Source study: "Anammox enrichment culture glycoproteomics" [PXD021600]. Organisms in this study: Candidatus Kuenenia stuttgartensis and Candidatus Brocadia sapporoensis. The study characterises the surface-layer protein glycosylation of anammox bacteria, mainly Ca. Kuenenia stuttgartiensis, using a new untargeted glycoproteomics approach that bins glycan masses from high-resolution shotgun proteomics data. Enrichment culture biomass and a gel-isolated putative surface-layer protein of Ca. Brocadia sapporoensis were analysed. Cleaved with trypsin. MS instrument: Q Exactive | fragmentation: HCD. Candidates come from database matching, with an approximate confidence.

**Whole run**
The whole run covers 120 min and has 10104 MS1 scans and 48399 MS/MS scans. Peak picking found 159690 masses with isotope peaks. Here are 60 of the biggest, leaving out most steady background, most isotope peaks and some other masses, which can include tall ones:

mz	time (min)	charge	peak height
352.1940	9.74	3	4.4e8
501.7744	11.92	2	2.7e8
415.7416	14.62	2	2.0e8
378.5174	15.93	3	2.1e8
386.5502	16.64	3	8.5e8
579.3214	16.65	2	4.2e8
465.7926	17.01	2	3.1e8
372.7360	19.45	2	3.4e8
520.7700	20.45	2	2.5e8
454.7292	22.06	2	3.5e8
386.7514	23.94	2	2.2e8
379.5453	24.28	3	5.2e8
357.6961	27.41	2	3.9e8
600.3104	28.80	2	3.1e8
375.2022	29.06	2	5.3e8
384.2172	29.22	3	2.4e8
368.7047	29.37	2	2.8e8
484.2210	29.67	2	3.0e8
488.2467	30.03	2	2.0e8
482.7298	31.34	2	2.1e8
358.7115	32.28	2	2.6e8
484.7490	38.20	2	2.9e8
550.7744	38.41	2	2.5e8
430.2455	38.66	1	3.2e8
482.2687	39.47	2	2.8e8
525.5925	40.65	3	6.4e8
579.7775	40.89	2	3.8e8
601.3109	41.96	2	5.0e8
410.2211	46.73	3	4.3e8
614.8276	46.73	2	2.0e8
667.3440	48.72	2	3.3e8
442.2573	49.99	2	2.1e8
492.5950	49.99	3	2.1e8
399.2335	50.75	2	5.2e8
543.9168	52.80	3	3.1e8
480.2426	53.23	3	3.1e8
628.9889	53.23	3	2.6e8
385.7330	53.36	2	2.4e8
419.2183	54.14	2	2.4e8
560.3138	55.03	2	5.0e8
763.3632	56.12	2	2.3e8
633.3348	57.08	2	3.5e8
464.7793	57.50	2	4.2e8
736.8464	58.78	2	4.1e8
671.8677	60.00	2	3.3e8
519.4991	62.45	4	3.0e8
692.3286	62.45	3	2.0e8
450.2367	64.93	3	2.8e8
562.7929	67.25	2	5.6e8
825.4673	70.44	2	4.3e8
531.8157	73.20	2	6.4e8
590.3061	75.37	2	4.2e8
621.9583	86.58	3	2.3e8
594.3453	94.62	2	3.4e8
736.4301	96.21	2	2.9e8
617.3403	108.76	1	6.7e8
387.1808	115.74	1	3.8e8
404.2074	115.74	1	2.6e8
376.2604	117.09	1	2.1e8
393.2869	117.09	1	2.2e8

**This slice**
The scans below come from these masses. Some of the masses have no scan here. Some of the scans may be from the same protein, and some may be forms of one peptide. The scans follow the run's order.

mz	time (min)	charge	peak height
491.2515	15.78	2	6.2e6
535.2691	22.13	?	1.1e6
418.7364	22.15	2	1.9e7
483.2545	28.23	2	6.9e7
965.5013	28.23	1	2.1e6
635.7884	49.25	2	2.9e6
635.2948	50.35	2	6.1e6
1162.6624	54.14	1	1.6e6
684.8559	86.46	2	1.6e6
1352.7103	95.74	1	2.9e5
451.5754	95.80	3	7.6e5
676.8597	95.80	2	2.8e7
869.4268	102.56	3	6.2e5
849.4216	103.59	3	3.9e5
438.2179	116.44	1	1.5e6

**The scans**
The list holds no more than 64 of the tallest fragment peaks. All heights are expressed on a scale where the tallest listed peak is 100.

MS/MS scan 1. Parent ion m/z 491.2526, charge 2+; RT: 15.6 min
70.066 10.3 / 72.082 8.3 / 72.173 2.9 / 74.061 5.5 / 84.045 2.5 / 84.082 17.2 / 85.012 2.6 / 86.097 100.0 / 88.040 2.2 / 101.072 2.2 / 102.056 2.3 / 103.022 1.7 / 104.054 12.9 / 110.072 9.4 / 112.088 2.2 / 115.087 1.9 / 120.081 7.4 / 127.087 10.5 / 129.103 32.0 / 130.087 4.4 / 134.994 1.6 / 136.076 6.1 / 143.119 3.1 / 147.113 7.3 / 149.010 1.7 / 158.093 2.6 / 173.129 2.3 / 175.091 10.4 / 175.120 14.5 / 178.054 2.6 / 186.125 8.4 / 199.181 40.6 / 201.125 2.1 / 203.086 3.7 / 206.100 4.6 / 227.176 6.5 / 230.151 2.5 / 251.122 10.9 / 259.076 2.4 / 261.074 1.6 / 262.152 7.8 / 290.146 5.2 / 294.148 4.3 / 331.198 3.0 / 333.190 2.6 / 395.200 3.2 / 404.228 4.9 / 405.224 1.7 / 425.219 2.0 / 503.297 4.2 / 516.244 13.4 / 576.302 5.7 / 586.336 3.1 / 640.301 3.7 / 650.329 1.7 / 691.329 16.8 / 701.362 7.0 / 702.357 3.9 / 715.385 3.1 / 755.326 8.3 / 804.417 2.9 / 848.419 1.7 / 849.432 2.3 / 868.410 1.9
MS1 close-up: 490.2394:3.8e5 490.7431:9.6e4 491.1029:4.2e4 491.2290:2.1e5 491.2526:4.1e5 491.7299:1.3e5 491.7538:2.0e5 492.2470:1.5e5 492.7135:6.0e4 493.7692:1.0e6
Best hit: LLDGSTTM[Oxidation]K (prob. 99%)
Protein: Nitrite oxidoreductase subunit A (narG, Q1PZD8, Kuenenia stuttgartiensis)
Peak annotations: 86.097: Imm-L/I, 199.181: a2, 129.103: y1-H2O, 84.082: Imm-K-NH3, 691.329: y7-CH4SO, 104.054: Imm-M, 755.326: y7, 147.113: y1, 227.176: b2, 576.302: y6-CH4SO, 74.061: Imm-T, 130.087: y1-NH3, 294.148: y2, 640.301: y6, 395.200: y3, 331.198: y3-CH4SO, 804.417: y8-CH4SO, 230.151: y2-CH4SO, 88.040: Imm-D, 868.410: y8

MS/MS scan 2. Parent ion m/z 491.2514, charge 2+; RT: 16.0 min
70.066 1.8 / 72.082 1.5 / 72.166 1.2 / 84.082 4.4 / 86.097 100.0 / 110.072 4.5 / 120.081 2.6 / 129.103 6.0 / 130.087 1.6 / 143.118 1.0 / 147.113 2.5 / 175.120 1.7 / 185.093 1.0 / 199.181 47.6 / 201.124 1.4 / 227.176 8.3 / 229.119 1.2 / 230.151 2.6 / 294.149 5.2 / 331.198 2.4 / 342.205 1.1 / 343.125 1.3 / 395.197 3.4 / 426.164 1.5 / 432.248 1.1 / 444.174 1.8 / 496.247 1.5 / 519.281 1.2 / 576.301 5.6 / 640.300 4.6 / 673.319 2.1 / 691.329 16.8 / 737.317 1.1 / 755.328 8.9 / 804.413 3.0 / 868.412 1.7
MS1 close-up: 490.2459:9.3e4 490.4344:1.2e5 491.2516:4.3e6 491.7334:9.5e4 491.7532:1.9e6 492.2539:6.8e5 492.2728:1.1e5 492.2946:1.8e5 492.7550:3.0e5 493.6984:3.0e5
The same precursor as scan 1 and at about the same time. Recurring here: that scan's b2, y1, y2, y3, y6, y7 and y8.
Best hit: LLDGSTTM[Oxidation]K (prob. 99%)
Protein: Nitrite oxidoreductase subunit A (narG, Q1PZD8, Kuenenia stuttgartiensis)
Peak annotations: 86.097: Imm-L/I, 199.181: a2, 691.329: y7-CH4SO, 755.328: y7, 227.176: b2, 129.103: y1-H2O, 576.301: y6-CH4SO, 294.149: y2, 640.300: y6, 84.082: Imm-K-NH3, 395.197: y3, 804.413: y8-CH4SO, 230.151: y2-CH4SO, 147.113: y1, 331.198: y3-CH4SO, 868.412: y8, 130.087: y1-NH3, 496.247: y4, 201.124: int LD-CO, 519.281: y5-CH4SO, 229.119: int LD, 432.248: y4-CH4SO, 737.317: y7-H2O, 342.205: b3

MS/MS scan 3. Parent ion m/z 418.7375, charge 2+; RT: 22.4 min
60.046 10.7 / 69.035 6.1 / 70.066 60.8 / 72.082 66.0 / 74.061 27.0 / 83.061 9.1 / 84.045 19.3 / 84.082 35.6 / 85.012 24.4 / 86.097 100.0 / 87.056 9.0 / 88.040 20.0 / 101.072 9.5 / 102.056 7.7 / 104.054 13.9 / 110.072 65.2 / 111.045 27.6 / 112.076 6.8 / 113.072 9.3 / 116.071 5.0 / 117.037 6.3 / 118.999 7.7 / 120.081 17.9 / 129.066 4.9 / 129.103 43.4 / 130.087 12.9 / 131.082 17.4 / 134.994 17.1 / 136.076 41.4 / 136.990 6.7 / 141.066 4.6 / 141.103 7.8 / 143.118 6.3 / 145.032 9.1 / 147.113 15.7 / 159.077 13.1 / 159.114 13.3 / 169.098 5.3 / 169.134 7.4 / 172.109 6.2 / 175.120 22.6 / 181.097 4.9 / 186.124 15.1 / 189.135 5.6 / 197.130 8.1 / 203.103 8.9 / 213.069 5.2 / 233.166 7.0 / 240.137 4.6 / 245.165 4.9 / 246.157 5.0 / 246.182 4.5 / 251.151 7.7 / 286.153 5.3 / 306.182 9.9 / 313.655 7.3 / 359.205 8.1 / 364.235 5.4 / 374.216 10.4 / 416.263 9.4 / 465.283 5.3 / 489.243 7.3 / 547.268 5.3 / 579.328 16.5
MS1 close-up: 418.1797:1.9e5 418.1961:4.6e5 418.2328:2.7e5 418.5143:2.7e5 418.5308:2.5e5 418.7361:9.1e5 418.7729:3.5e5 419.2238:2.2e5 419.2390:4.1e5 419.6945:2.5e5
Best hit: ASVYINR[Methyl] (prob. 55%) / none of these (prob. 45%)
Protein: Nitrite oxidoreductase subunit A (narG, Q1PZD8, Kuenenia stuttgartiensis), if the peptide is right
Peak annotations: 86.097: Imm-L/I, 72.082: Imm-V, 136.076: Imm-Y, 131.082: a2, 579.328: y4, 159.077: b2, 60.046: Imm-S, 374.216: y6-H2O++, 416.263: y3, 87.056: Imm-N, 172.109: y1-NH3, 189.135: y1, 286.153: y2-NH3, 141.066: b2-H2O, 240.137: b3-H2O

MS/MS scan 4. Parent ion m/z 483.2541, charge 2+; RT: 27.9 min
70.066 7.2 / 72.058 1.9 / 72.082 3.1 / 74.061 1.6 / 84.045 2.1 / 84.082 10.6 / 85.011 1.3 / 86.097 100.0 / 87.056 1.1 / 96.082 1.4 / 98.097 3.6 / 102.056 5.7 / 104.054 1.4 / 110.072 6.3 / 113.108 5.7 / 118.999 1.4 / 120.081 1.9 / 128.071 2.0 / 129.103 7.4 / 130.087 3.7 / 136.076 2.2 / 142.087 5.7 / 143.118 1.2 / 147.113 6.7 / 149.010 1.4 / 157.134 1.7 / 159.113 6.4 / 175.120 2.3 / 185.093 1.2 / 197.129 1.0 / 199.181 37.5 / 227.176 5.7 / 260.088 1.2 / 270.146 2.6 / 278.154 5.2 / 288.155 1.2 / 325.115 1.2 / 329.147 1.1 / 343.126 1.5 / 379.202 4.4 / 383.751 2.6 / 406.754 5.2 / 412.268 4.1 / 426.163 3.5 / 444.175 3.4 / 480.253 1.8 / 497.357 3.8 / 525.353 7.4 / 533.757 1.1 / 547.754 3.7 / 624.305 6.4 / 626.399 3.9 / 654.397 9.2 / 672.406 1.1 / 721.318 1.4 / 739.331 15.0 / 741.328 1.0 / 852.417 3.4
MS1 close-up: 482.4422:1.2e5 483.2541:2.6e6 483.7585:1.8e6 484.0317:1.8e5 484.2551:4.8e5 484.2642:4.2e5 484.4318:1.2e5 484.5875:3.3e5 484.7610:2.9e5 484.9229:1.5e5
Compared with scan 2, the neutral mass is about 15.99 Da lighter. Shared peaks include scan 2's b2 and y1. Moved by the same mass: scan 2's y2 to 278.154, y3 to 379.202, y4 to 480.253, y6 to 624.305, y7 to 739.331.
Best hit: LLDGSTTMK (prob. 99%)
Protein: Nitrite oxidoreductase subunit A (narG, Q1PZD8, Kuenenia stuttgartiensis)
Peak annotations: 86.097: Imm-L/I, 199.181: a2, 739.331: y7, 84.082: Imm-K-NH3, 129.103: y1-H2O, 147.113: y1, 624.305: y6, 227.176: b2, 278.154: y2, 379.202: y3, 130.087: y1-NH3, 852.417: y8, 480.253: y4, 74.061: Imm-T, 104.054: Imm-M, 721.318: y7-H2O, 260.088: int DGS

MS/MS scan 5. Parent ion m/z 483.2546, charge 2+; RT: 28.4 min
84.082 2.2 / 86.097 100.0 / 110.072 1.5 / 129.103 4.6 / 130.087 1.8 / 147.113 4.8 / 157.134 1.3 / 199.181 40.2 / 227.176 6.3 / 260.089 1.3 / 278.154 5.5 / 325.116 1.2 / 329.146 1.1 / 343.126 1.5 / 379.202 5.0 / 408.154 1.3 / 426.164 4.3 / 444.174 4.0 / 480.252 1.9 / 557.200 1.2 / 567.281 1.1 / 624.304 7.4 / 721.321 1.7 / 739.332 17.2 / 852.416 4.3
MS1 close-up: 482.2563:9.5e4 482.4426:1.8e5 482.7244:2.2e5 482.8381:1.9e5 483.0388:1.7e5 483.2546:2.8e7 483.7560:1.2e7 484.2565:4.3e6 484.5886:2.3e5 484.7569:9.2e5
Same precursor as scan 4 and at about the same time. Shared peaks include scan 4's b2, y1, y2, y3, y4, y6, y7 and y8.
Best hit: LLDGSTTMK (prob. 99%)
Protein: Nitrite oxidoreductase subunit A (narG, Q1PZD8, Kuenenia stuttgartiensis)
Peak annotations: 86.097: Imm-L/I, 199.181: a2, 739.332: y7, 624.304: y6, 227.176: b2, 278.154: y2, 379.202: y3, 147.113: y1, 129.103: y1-H2O, 852.416: y8, 84.082: Imm-K-NH3, 480.252: y4, 130.087: y1-NH3, 721.321: y7-H2O, 260.089: int DGS, 567.281: y5

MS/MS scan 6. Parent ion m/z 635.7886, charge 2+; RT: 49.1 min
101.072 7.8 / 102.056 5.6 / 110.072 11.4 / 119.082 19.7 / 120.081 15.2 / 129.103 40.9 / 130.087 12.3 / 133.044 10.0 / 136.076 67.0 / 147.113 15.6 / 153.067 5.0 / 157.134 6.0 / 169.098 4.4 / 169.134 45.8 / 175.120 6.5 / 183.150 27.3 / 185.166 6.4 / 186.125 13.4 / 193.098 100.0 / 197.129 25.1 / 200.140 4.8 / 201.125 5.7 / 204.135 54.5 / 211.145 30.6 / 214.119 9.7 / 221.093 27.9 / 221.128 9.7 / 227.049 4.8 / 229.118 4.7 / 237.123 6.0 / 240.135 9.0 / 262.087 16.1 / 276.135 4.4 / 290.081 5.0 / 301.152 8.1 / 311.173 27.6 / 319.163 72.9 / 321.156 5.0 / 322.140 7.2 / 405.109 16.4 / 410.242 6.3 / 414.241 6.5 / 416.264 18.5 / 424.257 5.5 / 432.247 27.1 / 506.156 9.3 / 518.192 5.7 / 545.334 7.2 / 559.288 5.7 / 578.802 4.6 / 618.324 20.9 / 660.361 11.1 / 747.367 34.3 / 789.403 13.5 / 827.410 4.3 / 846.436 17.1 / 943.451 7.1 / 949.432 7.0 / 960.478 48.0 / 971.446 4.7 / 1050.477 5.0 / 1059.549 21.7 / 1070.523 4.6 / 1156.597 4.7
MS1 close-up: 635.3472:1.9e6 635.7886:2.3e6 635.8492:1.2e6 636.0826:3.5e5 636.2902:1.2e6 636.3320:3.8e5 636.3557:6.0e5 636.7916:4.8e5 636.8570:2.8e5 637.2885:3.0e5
Best hit: GYTC[Carbamidomethyl]EDILN[Deamidated]GK (prob. 99%)
Protein: Nitrite oxidoreductase subunit A (narG, Q1PZD8, Kuenenia stuttgartiensis)
Peak annotations: 193.098: a2, 319.163: y3, 136.076: Imm-Y, 204.135: y2, 129.103: y1-H2O, 221.093: b2, 432.247: y4, 405.109: int C[Carbamidomethyl]ED, 147.113: y1, 789.403: y7, 186.125: y2-H2O, 130.087: y1-NH3, 660.361: y6, 133.044: Imm-C(cam), 506.156: int TC[Carbamidomethyl]ED, 301.152: y3-H2O, 545.334: y5, 322.140: b3, 949.432: y8, 518.192: int C[Carbamidomethyl]EDI, 102.056: Imm-E, 1050.477: y9

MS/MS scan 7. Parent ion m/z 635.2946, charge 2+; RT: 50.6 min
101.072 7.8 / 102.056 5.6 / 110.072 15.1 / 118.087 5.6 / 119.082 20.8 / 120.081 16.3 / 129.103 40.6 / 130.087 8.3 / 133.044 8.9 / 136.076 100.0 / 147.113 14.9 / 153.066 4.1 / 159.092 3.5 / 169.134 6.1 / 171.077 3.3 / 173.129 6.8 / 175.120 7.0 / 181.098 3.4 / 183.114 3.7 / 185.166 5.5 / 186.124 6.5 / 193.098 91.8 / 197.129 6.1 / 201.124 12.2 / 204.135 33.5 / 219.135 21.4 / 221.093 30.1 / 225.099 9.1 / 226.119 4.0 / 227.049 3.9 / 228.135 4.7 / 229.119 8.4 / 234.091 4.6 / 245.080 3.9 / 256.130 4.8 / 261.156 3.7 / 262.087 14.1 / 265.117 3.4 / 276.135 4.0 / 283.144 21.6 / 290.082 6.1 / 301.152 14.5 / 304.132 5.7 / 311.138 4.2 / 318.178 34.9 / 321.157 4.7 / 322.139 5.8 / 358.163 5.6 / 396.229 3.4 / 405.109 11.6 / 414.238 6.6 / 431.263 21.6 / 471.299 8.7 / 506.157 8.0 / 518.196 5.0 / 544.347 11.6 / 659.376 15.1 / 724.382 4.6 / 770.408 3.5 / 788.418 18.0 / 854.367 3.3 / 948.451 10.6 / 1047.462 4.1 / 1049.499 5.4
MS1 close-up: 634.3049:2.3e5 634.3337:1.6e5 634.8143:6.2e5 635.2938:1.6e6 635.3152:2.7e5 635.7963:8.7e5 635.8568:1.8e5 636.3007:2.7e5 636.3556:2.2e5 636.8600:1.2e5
Relative to scan 6, the neutral mass is about 0.99 Da lighter. Shared peaks include scan 6's b2, b3, y1 and y2. Moved by the same mass: scan 6's y3 to 318.178, y4 to 431.263, y5 to 544.347, y6 to 659.376, y7 to 788.418.
Best hit: GYTC[Carbamidomethyl]EDILNGK (prob. 99%)
Protein: Nitrite oxidoreductase subunit A (narG, Q1PZD8, Kuenenia stuttgartiensis)
Peak annotations: 136.076: Imm-Y, 193.098: a2, 129.103: y1-H2O, 318.178: y3, 204.135: y2, 221.093: b2, 431.263: y4, 788.418: y7, 659.376: y6, 147.113: y1, 301.152: y3-NH3, 262.087: int TC[Carbamidomethyl], 201.124: int DI-CO, 405.109: int C[Carbamidomethyl]ED, 544.347: y5, 948.451: y8, 133.044: Imm-C(cam), 229.119: int DI, 130.087: y1-NH3, 506.157: int TC[Carbamidomethyl]ED, 414.238: y4-NH3, 186.124: y2-H2O, 290.082: int C[Carbamidomethyl]E, 322.139: b3, 304.132: b3-H2O, 358.163: int EDI, 102.056: Imm-E, 1049.499: y9, 518.196: int C[Carbamidomethyl]EDI, 228.135: int LN, 234.091: int TC[Carbamidomethyl]-CO, 245.080: int ED, 770.408: y7-H2O, 265.117: int YT

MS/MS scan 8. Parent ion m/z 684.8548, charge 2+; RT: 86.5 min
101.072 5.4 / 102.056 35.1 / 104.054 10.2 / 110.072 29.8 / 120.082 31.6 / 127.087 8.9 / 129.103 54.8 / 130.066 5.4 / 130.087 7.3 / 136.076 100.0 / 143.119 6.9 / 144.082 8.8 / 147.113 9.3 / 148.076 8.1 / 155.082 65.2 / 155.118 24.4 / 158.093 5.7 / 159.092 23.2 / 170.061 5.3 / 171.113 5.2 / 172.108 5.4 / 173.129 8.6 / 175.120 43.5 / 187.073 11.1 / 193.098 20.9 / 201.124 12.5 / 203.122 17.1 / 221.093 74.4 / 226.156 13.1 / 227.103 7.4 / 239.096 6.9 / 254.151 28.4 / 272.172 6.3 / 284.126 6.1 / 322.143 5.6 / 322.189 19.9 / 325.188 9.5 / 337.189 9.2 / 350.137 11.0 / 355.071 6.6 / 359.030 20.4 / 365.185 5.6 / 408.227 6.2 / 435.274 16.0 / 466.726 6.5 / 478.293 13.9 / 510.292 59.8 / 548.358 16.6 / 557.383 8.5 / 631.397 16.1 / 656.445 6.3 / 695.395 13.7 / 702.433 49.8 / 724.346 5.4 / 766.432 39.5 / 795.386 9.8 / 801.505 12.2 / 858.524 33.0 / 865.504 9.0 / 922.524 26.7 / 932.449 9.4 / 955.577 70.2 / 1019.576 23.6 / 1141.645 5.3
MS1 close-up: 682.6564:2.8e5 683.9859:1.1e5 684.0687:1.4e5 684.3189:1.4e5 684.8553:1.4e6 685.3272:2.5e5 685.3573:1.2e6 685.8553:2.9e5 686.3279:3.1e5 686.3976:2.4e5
Best hit: YGEPGVAM[Oxidation]LLFR (prob. 99%)
Protein: Nitrite oxidoreductase subunit A (narG, Q1PZD8, Kuenenia stuttgartiensis)
Peak annotations: 136.076: Imm-Y, 221.093: b2, 955.577: y9-CH4SO, 155.082: int PG, 510.292: y9++, 702.433: y6-CH4SO, 175.120: y1, 766.432: y6, 102.056: Imm-E, 858.524: y8-CH4SO, 120.082: Imm-F, 254.151: int PGV, 922.524: y8, 1019.576: y9, 193.098: a2, 322.189: y2, 548.358: y4, 631.397: y5-CH4SO, 435.274: y3, 478.293: y9-CH4SO++, 695.395: y5, 801.505: y7-CH4SO, 187.073: int GE, 350.137: b3, 104.054: Imm-M, 325.188: int PGVA, 865.504: y7, 127.087: int PG-CO, 227.103: int EP, 143.119: int VA-CO, 284.126: int GEP, 158.093: y1-NH3, 322.143: a3, 1141.645: y11-CH4SO, 171.113: int VA

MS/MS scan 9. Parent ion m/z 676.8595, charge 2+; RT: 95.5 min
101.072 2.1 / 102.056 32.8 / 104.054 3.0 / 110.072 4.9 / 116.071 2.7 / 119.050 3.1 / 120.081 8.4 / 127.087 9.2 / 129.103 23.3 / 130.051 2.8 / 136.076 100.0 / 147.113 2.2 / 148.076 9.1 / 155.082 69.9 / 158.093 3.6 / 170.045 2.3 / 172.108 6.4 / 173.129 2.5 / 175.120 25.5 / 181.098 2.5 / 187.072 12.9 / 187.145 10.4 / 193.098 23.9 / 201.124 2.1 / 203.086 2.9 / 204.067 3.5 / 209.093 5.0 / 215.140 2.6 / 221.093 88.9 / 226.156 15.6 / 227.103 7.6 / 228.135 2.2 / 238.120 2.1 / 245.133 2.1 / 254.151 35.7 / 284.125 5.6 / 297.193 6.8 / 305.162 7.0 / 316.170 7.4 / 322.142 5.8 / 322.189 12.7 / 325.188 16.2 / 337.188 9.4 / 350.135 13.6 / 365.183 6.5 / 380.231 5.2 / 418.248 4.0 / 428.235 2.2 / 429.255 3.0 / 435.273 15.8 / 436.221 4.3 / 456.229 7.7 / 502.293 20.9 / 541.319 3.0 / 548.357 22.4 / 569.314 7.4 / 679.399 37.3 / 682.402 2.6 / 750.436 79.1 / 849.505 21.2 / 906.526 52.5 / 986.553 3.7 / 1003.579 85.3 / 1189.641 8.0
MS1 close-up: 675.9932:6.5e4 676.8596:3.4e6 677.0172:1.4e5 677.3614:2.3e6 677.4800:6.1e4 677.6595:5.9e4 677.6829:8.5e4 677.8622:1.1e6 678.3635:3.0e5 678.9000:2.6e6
Compared with scan 8, this peptide measures about 15.99 Da lighter. Recurring here: scan 8's b2, b3, y1, y2, y3 and y4. Moved by the same mass: scan 8's y5 to 679.399, y6 to 750.436, y7 to 849.505, y8 to 906.526, y9 to 1003.579.
Best hit: YGEPGVAMLLFR (prob. 99%)
Protein: Nitrite oxidoreductase subunit A (narG, Q1PZD8, Kuenenia stuttgartiensis)
Peak annotations: 136.076: Imm-Y, 221.093: b2, 1003.579: y9, 750.436: y6, 155.082: int PG, 906.526: y8, 679.399: y5, 254.151: int PGV, 102.056: Imm-E, 175.120: y1, 193.098: a2, 548.357: y4, 849.505: y7, 502.293: y9++, 325.188: int PGVA, 435.273: y3, 350.135: b3, 187.072: int GE, 322.189: y2, 127.087: int PG-CO, 120.081: Imm-F, 1189.641: y11, 456.229: int PGVAM, 227.103: int EP, 569.314: int PGVAML, 316.170: int AML, 305.162: y2-NH3, 322.142: a3, 284.125: int GEP, 209.093: int EP-H2O, 418.248: y3-NH3, 986.553: y9-NH3, 158.093: y1-NH3, 104.054: Imm-M, 429.255: int AMLL, 203.086: int AM, 228.135: int GVA, 245.133: int ML

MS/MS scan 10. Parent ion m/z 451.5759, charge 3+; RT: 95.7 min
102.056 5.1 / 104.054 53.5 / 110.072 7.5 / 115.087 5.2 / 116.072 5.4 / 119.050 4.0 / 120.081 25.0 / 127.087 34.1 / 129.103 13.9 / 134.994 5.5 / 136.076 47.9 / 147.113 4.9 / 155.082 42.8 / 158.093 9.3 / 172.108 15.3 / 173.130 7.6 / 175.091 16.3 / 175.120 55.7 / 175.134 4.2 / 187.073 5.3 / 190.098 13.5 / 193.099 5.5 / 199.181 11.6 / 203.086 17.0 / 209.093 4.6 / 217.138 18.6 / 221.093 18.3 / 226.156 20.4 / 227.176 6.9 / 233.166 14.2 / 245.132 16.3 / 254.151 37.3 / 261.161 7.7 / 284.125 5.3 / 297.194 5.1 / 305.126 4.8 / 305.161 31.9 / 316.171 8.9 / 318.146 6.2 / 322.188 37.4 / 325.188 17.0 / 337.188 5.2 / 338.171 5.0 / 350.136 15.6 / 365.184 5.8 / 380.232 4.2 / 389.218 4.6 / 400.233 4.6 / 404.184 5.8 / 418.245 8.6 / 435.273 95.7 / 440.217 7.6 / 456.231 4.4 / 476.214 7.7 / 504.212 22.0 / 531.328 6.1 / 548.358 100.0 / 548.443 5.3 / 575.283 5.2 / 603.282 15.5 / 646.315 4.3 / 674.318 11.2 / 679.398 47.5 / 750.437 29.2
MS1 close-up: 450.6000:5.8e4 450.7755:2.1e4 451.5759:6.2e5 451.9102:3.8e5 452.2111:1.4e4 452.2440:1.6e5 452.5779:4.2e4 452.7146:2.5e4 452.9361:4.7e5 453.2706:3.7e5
The same neutral mass as scan 9, in a different charge state and at about the same time. Recurring here: that scan's b2, b3, y1, y2, y3, y4, y5 and y6.
Best hit: YGEPGVAMLLFR (prob. 99%)
Protein: Nitrite oxidoreductase subunit A (narG, Q1PZD8, Kuenenia stuttgartiensis)
Peak annotations: 548.358: y4, 435.273: y3, 175.120: y1, 104.054: Imm-M, 136.076: Imm-Y, 679.398: y5, 155.082: int PG, 322.188: y2, 254.151: int PGV, 127.087: int PG-CO, 305.161: y2-NH3, 750.437: y6, 120.081: Imm-F, 504.212: b5, 217.138: int ML-CO, 221.093: b2, 203.086: int AM, 325.188: int PGVA, 175.091: int AM-CO, 245.132: int ML, 350.136: b3, 603.282: b6, 233.166: int LF-CO, 199.181: int LL-CO, 674.318: b7, 158.093: y1-NH3, 316.171: int AML, 418.245: y3-NH3, 261.161: int LF, 476.214: a5, 227.176: int LL, 531.328: y4-NH3, 193.099: a2, 187.073: int GE, 284.125: int GEP, 575.283: a6, 102.056: Imm-E, 456.231: int PGVAM

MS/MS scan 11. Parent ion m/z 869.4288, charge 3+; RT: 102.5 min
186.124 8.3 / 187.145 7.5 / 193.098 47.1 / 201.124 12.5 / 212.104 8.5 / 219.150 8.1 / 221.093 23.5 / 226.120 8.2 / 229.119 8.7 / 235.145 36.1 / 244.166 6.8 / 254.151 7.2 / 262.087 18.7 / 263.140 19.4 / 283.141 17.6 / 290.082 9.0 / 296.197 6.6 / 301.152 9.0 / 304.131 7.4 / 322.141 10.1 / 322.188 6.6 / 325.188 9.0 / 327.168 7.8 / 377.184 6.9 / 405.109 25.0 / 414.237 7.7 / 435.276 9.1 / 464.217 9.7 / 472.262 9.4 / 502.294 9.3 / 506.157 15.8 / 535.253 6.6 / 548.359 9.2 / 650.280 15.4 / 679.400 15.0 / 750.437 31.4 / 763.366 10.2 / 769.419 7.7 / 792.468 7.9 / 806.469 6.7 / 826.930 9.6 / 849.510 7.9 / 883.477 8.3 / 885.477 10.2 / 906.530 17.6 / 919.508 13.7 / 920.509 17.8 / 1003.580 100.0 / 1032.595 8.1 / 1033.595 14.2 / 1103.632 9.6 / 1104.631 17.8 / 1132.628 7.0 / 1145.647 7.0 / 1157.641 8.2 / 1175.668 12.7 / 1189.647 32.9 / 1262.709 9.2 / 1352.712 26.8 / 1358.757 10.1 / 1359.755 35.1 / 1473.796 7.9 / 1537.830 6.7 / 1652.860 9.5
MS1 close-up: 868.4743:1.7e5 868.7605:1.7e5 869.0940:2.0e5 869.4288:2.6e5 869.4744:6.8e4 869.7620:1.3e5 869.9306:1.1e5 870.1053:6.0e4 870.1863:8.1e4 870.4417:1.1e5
Best hit: GYTC[Carbamidomethyl]EDILN[Deamidated]GKYGEPGVAMLLFR isolated at M+2 (prob. 90%)
Protein: Nitrite oxidoreductase subunit A (narG, Q1PZD8, Kuenenia stuttgartiensis)
Peak annotations: 1003.580: y9, 193.098: a2, 1189.647: y11, 750.437: y6, 1352.712: y12, 405.109: int C[Carbamidomethyl]ED, 221.093: b2, 262.087: int TC[Carbamidomethyl], 906.530: y8, 506.157: int TC[Carbamidomethyl]ED, 679.400: y5, 201.124: int DI-CO, 322.141: b3, 464.217: int N[Deamidated]GKY, 826.930: y15++, 1652.860: y15, 502.294: y9++, 548.359: y4, 435.276: y3, 290.082: int C[Carbamidomethyl]E, 325.188: int PGVA, 301.152: int N[Deamidated]GK, 229.119: int DI, 883.477: y16++, 186.124: int GK, 849.510: y7, 414.237: int LN[Deamidated]GK, 769.419: y14++, 304.131: b3-H2O, 254.151: int PGV, 1132.628: y10, 1537.830: y14, 322.188: y2

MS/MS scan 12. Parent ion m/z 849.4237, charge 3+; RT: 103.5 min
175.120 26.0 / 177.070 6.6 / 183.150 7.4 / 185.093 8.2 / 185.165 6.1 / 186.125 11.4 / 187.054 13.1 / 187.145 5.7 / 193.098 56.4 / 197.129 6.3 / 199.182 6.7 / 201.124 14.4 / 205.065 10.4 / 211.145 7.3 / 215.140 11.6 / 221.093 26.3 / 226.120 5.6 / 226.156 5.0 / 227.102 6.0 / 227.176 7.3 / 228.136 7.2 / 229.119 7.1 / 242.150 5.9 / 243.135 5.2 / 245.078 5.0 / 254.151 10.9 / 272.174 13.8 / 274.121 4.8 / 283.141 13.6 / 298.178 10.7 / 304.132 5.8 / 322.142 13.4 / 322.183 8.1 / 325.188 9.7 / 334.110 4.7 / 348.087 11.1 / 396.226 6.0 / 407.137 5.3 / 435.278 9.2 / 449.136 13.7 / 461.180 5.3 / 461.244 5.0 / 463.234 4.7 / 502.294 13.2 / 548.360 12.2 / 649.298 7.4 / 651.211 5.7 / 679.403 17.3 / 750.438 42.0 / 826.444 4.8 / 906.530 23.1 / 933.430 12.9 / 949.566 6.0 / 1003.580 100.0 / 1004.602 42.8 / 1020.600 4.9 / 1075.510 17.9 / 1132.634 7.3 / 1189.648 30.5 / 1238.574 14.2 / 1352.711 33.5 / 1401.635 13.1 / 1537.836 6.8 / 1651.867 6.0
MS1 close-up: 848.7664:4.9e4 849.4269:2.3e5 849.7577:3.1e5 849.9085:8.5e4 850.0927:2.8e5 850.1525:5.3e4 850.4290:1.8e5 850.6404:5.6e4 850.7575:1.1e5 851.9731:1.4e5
Relative to scan 10, the neutral mass is about 1193.54 Da heavier. Recurring here: scan 10's y1, y3, y4, y5 and y6.
Best hit: GYTCEDILNGKYGEPGVAMLLFR (prob. 99%)
Protein: Nitrite oxidoreductase subunit A (narG, Q1PZD8, Kuenenia stuttgartiensis)
Peak annotations: 1003.580: y9, 193.098: a2, 750.438: y6, 1352.711: y12, 1189.648: y11, 221.093: b2, 175.120: y1, 906.530: y8, 679.403: y5, 201.124: int DI-CO, 449.136: int TCED, 322.142: b3, 502.294: y9++, 187.054: int TC-H2O, 548.360: y4, 186.125: int GK, 348.087: int CED, 254.151: int PGV, 205.065: int TC, 325.188: int PGVA, 435.278: y3, 227.176: int IL, 1132.634: y10, 228.136: int LN, 229.119: int DI, 1537.836: y14, 199.182: int IL-CO, 177.070: int TC-CO, 1651.867: y15, 227.102: int EP, 304.132: b3-H2O, 651.211: b6-H2O, 407.137: b4-H2O, 245.078: int ED, 826.444: y15++, 463.234: int NGKY, 334.110: int TCE

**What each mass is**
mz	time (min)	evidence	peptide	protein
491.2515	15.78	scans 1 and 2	LLDGSTTM[Oxidation]K	narG
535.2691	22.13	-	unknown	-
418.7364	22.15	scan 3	ASVYINR[Methyl] (uncertain)	narG, if the peptide is right
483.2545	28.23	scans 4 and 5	LLDGSTTMK	narG
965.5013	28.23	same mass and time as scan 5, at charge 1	LLDGSTTMK	narG
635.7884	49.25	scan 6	GYTC[Carbamidomethyl]EDILN[Deamidated]GK	narG
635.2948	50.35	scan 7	GYTC[Carbamidomethyl]EDILNGK	narG
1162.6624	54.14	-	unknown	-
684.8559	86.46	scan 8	YGEPGVAM[Oxidation]LLFR	narG
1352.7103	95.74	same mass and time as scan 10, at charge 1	YGEPGVAMLLFR	narG
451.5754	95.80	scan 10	YGEPGVAMLLFR	narG
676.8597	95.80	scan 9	YGEPGVAMLLFR	narG
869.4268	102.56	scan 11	GYTC[Carbamidomethyl]EDILN[Deamidated]GKYGEPGVAMLLFR isolated at M+2	narG
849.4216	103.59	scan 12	GYTCEDILNGKYGEPGVAMLLFR	narG
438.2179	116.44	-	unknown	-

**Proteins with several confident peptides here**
- Scans 1, 2, 4, 5, 6, 7, 8, 9, 10, 11 and 12: 4 peptides of Nitrite oxidoreductase subunit A (narG, Q1PZD8, Kuenenia stuttgartiensis). These scans cover residues 773-804 of its 1148 residues. Scan 3 may belong here too.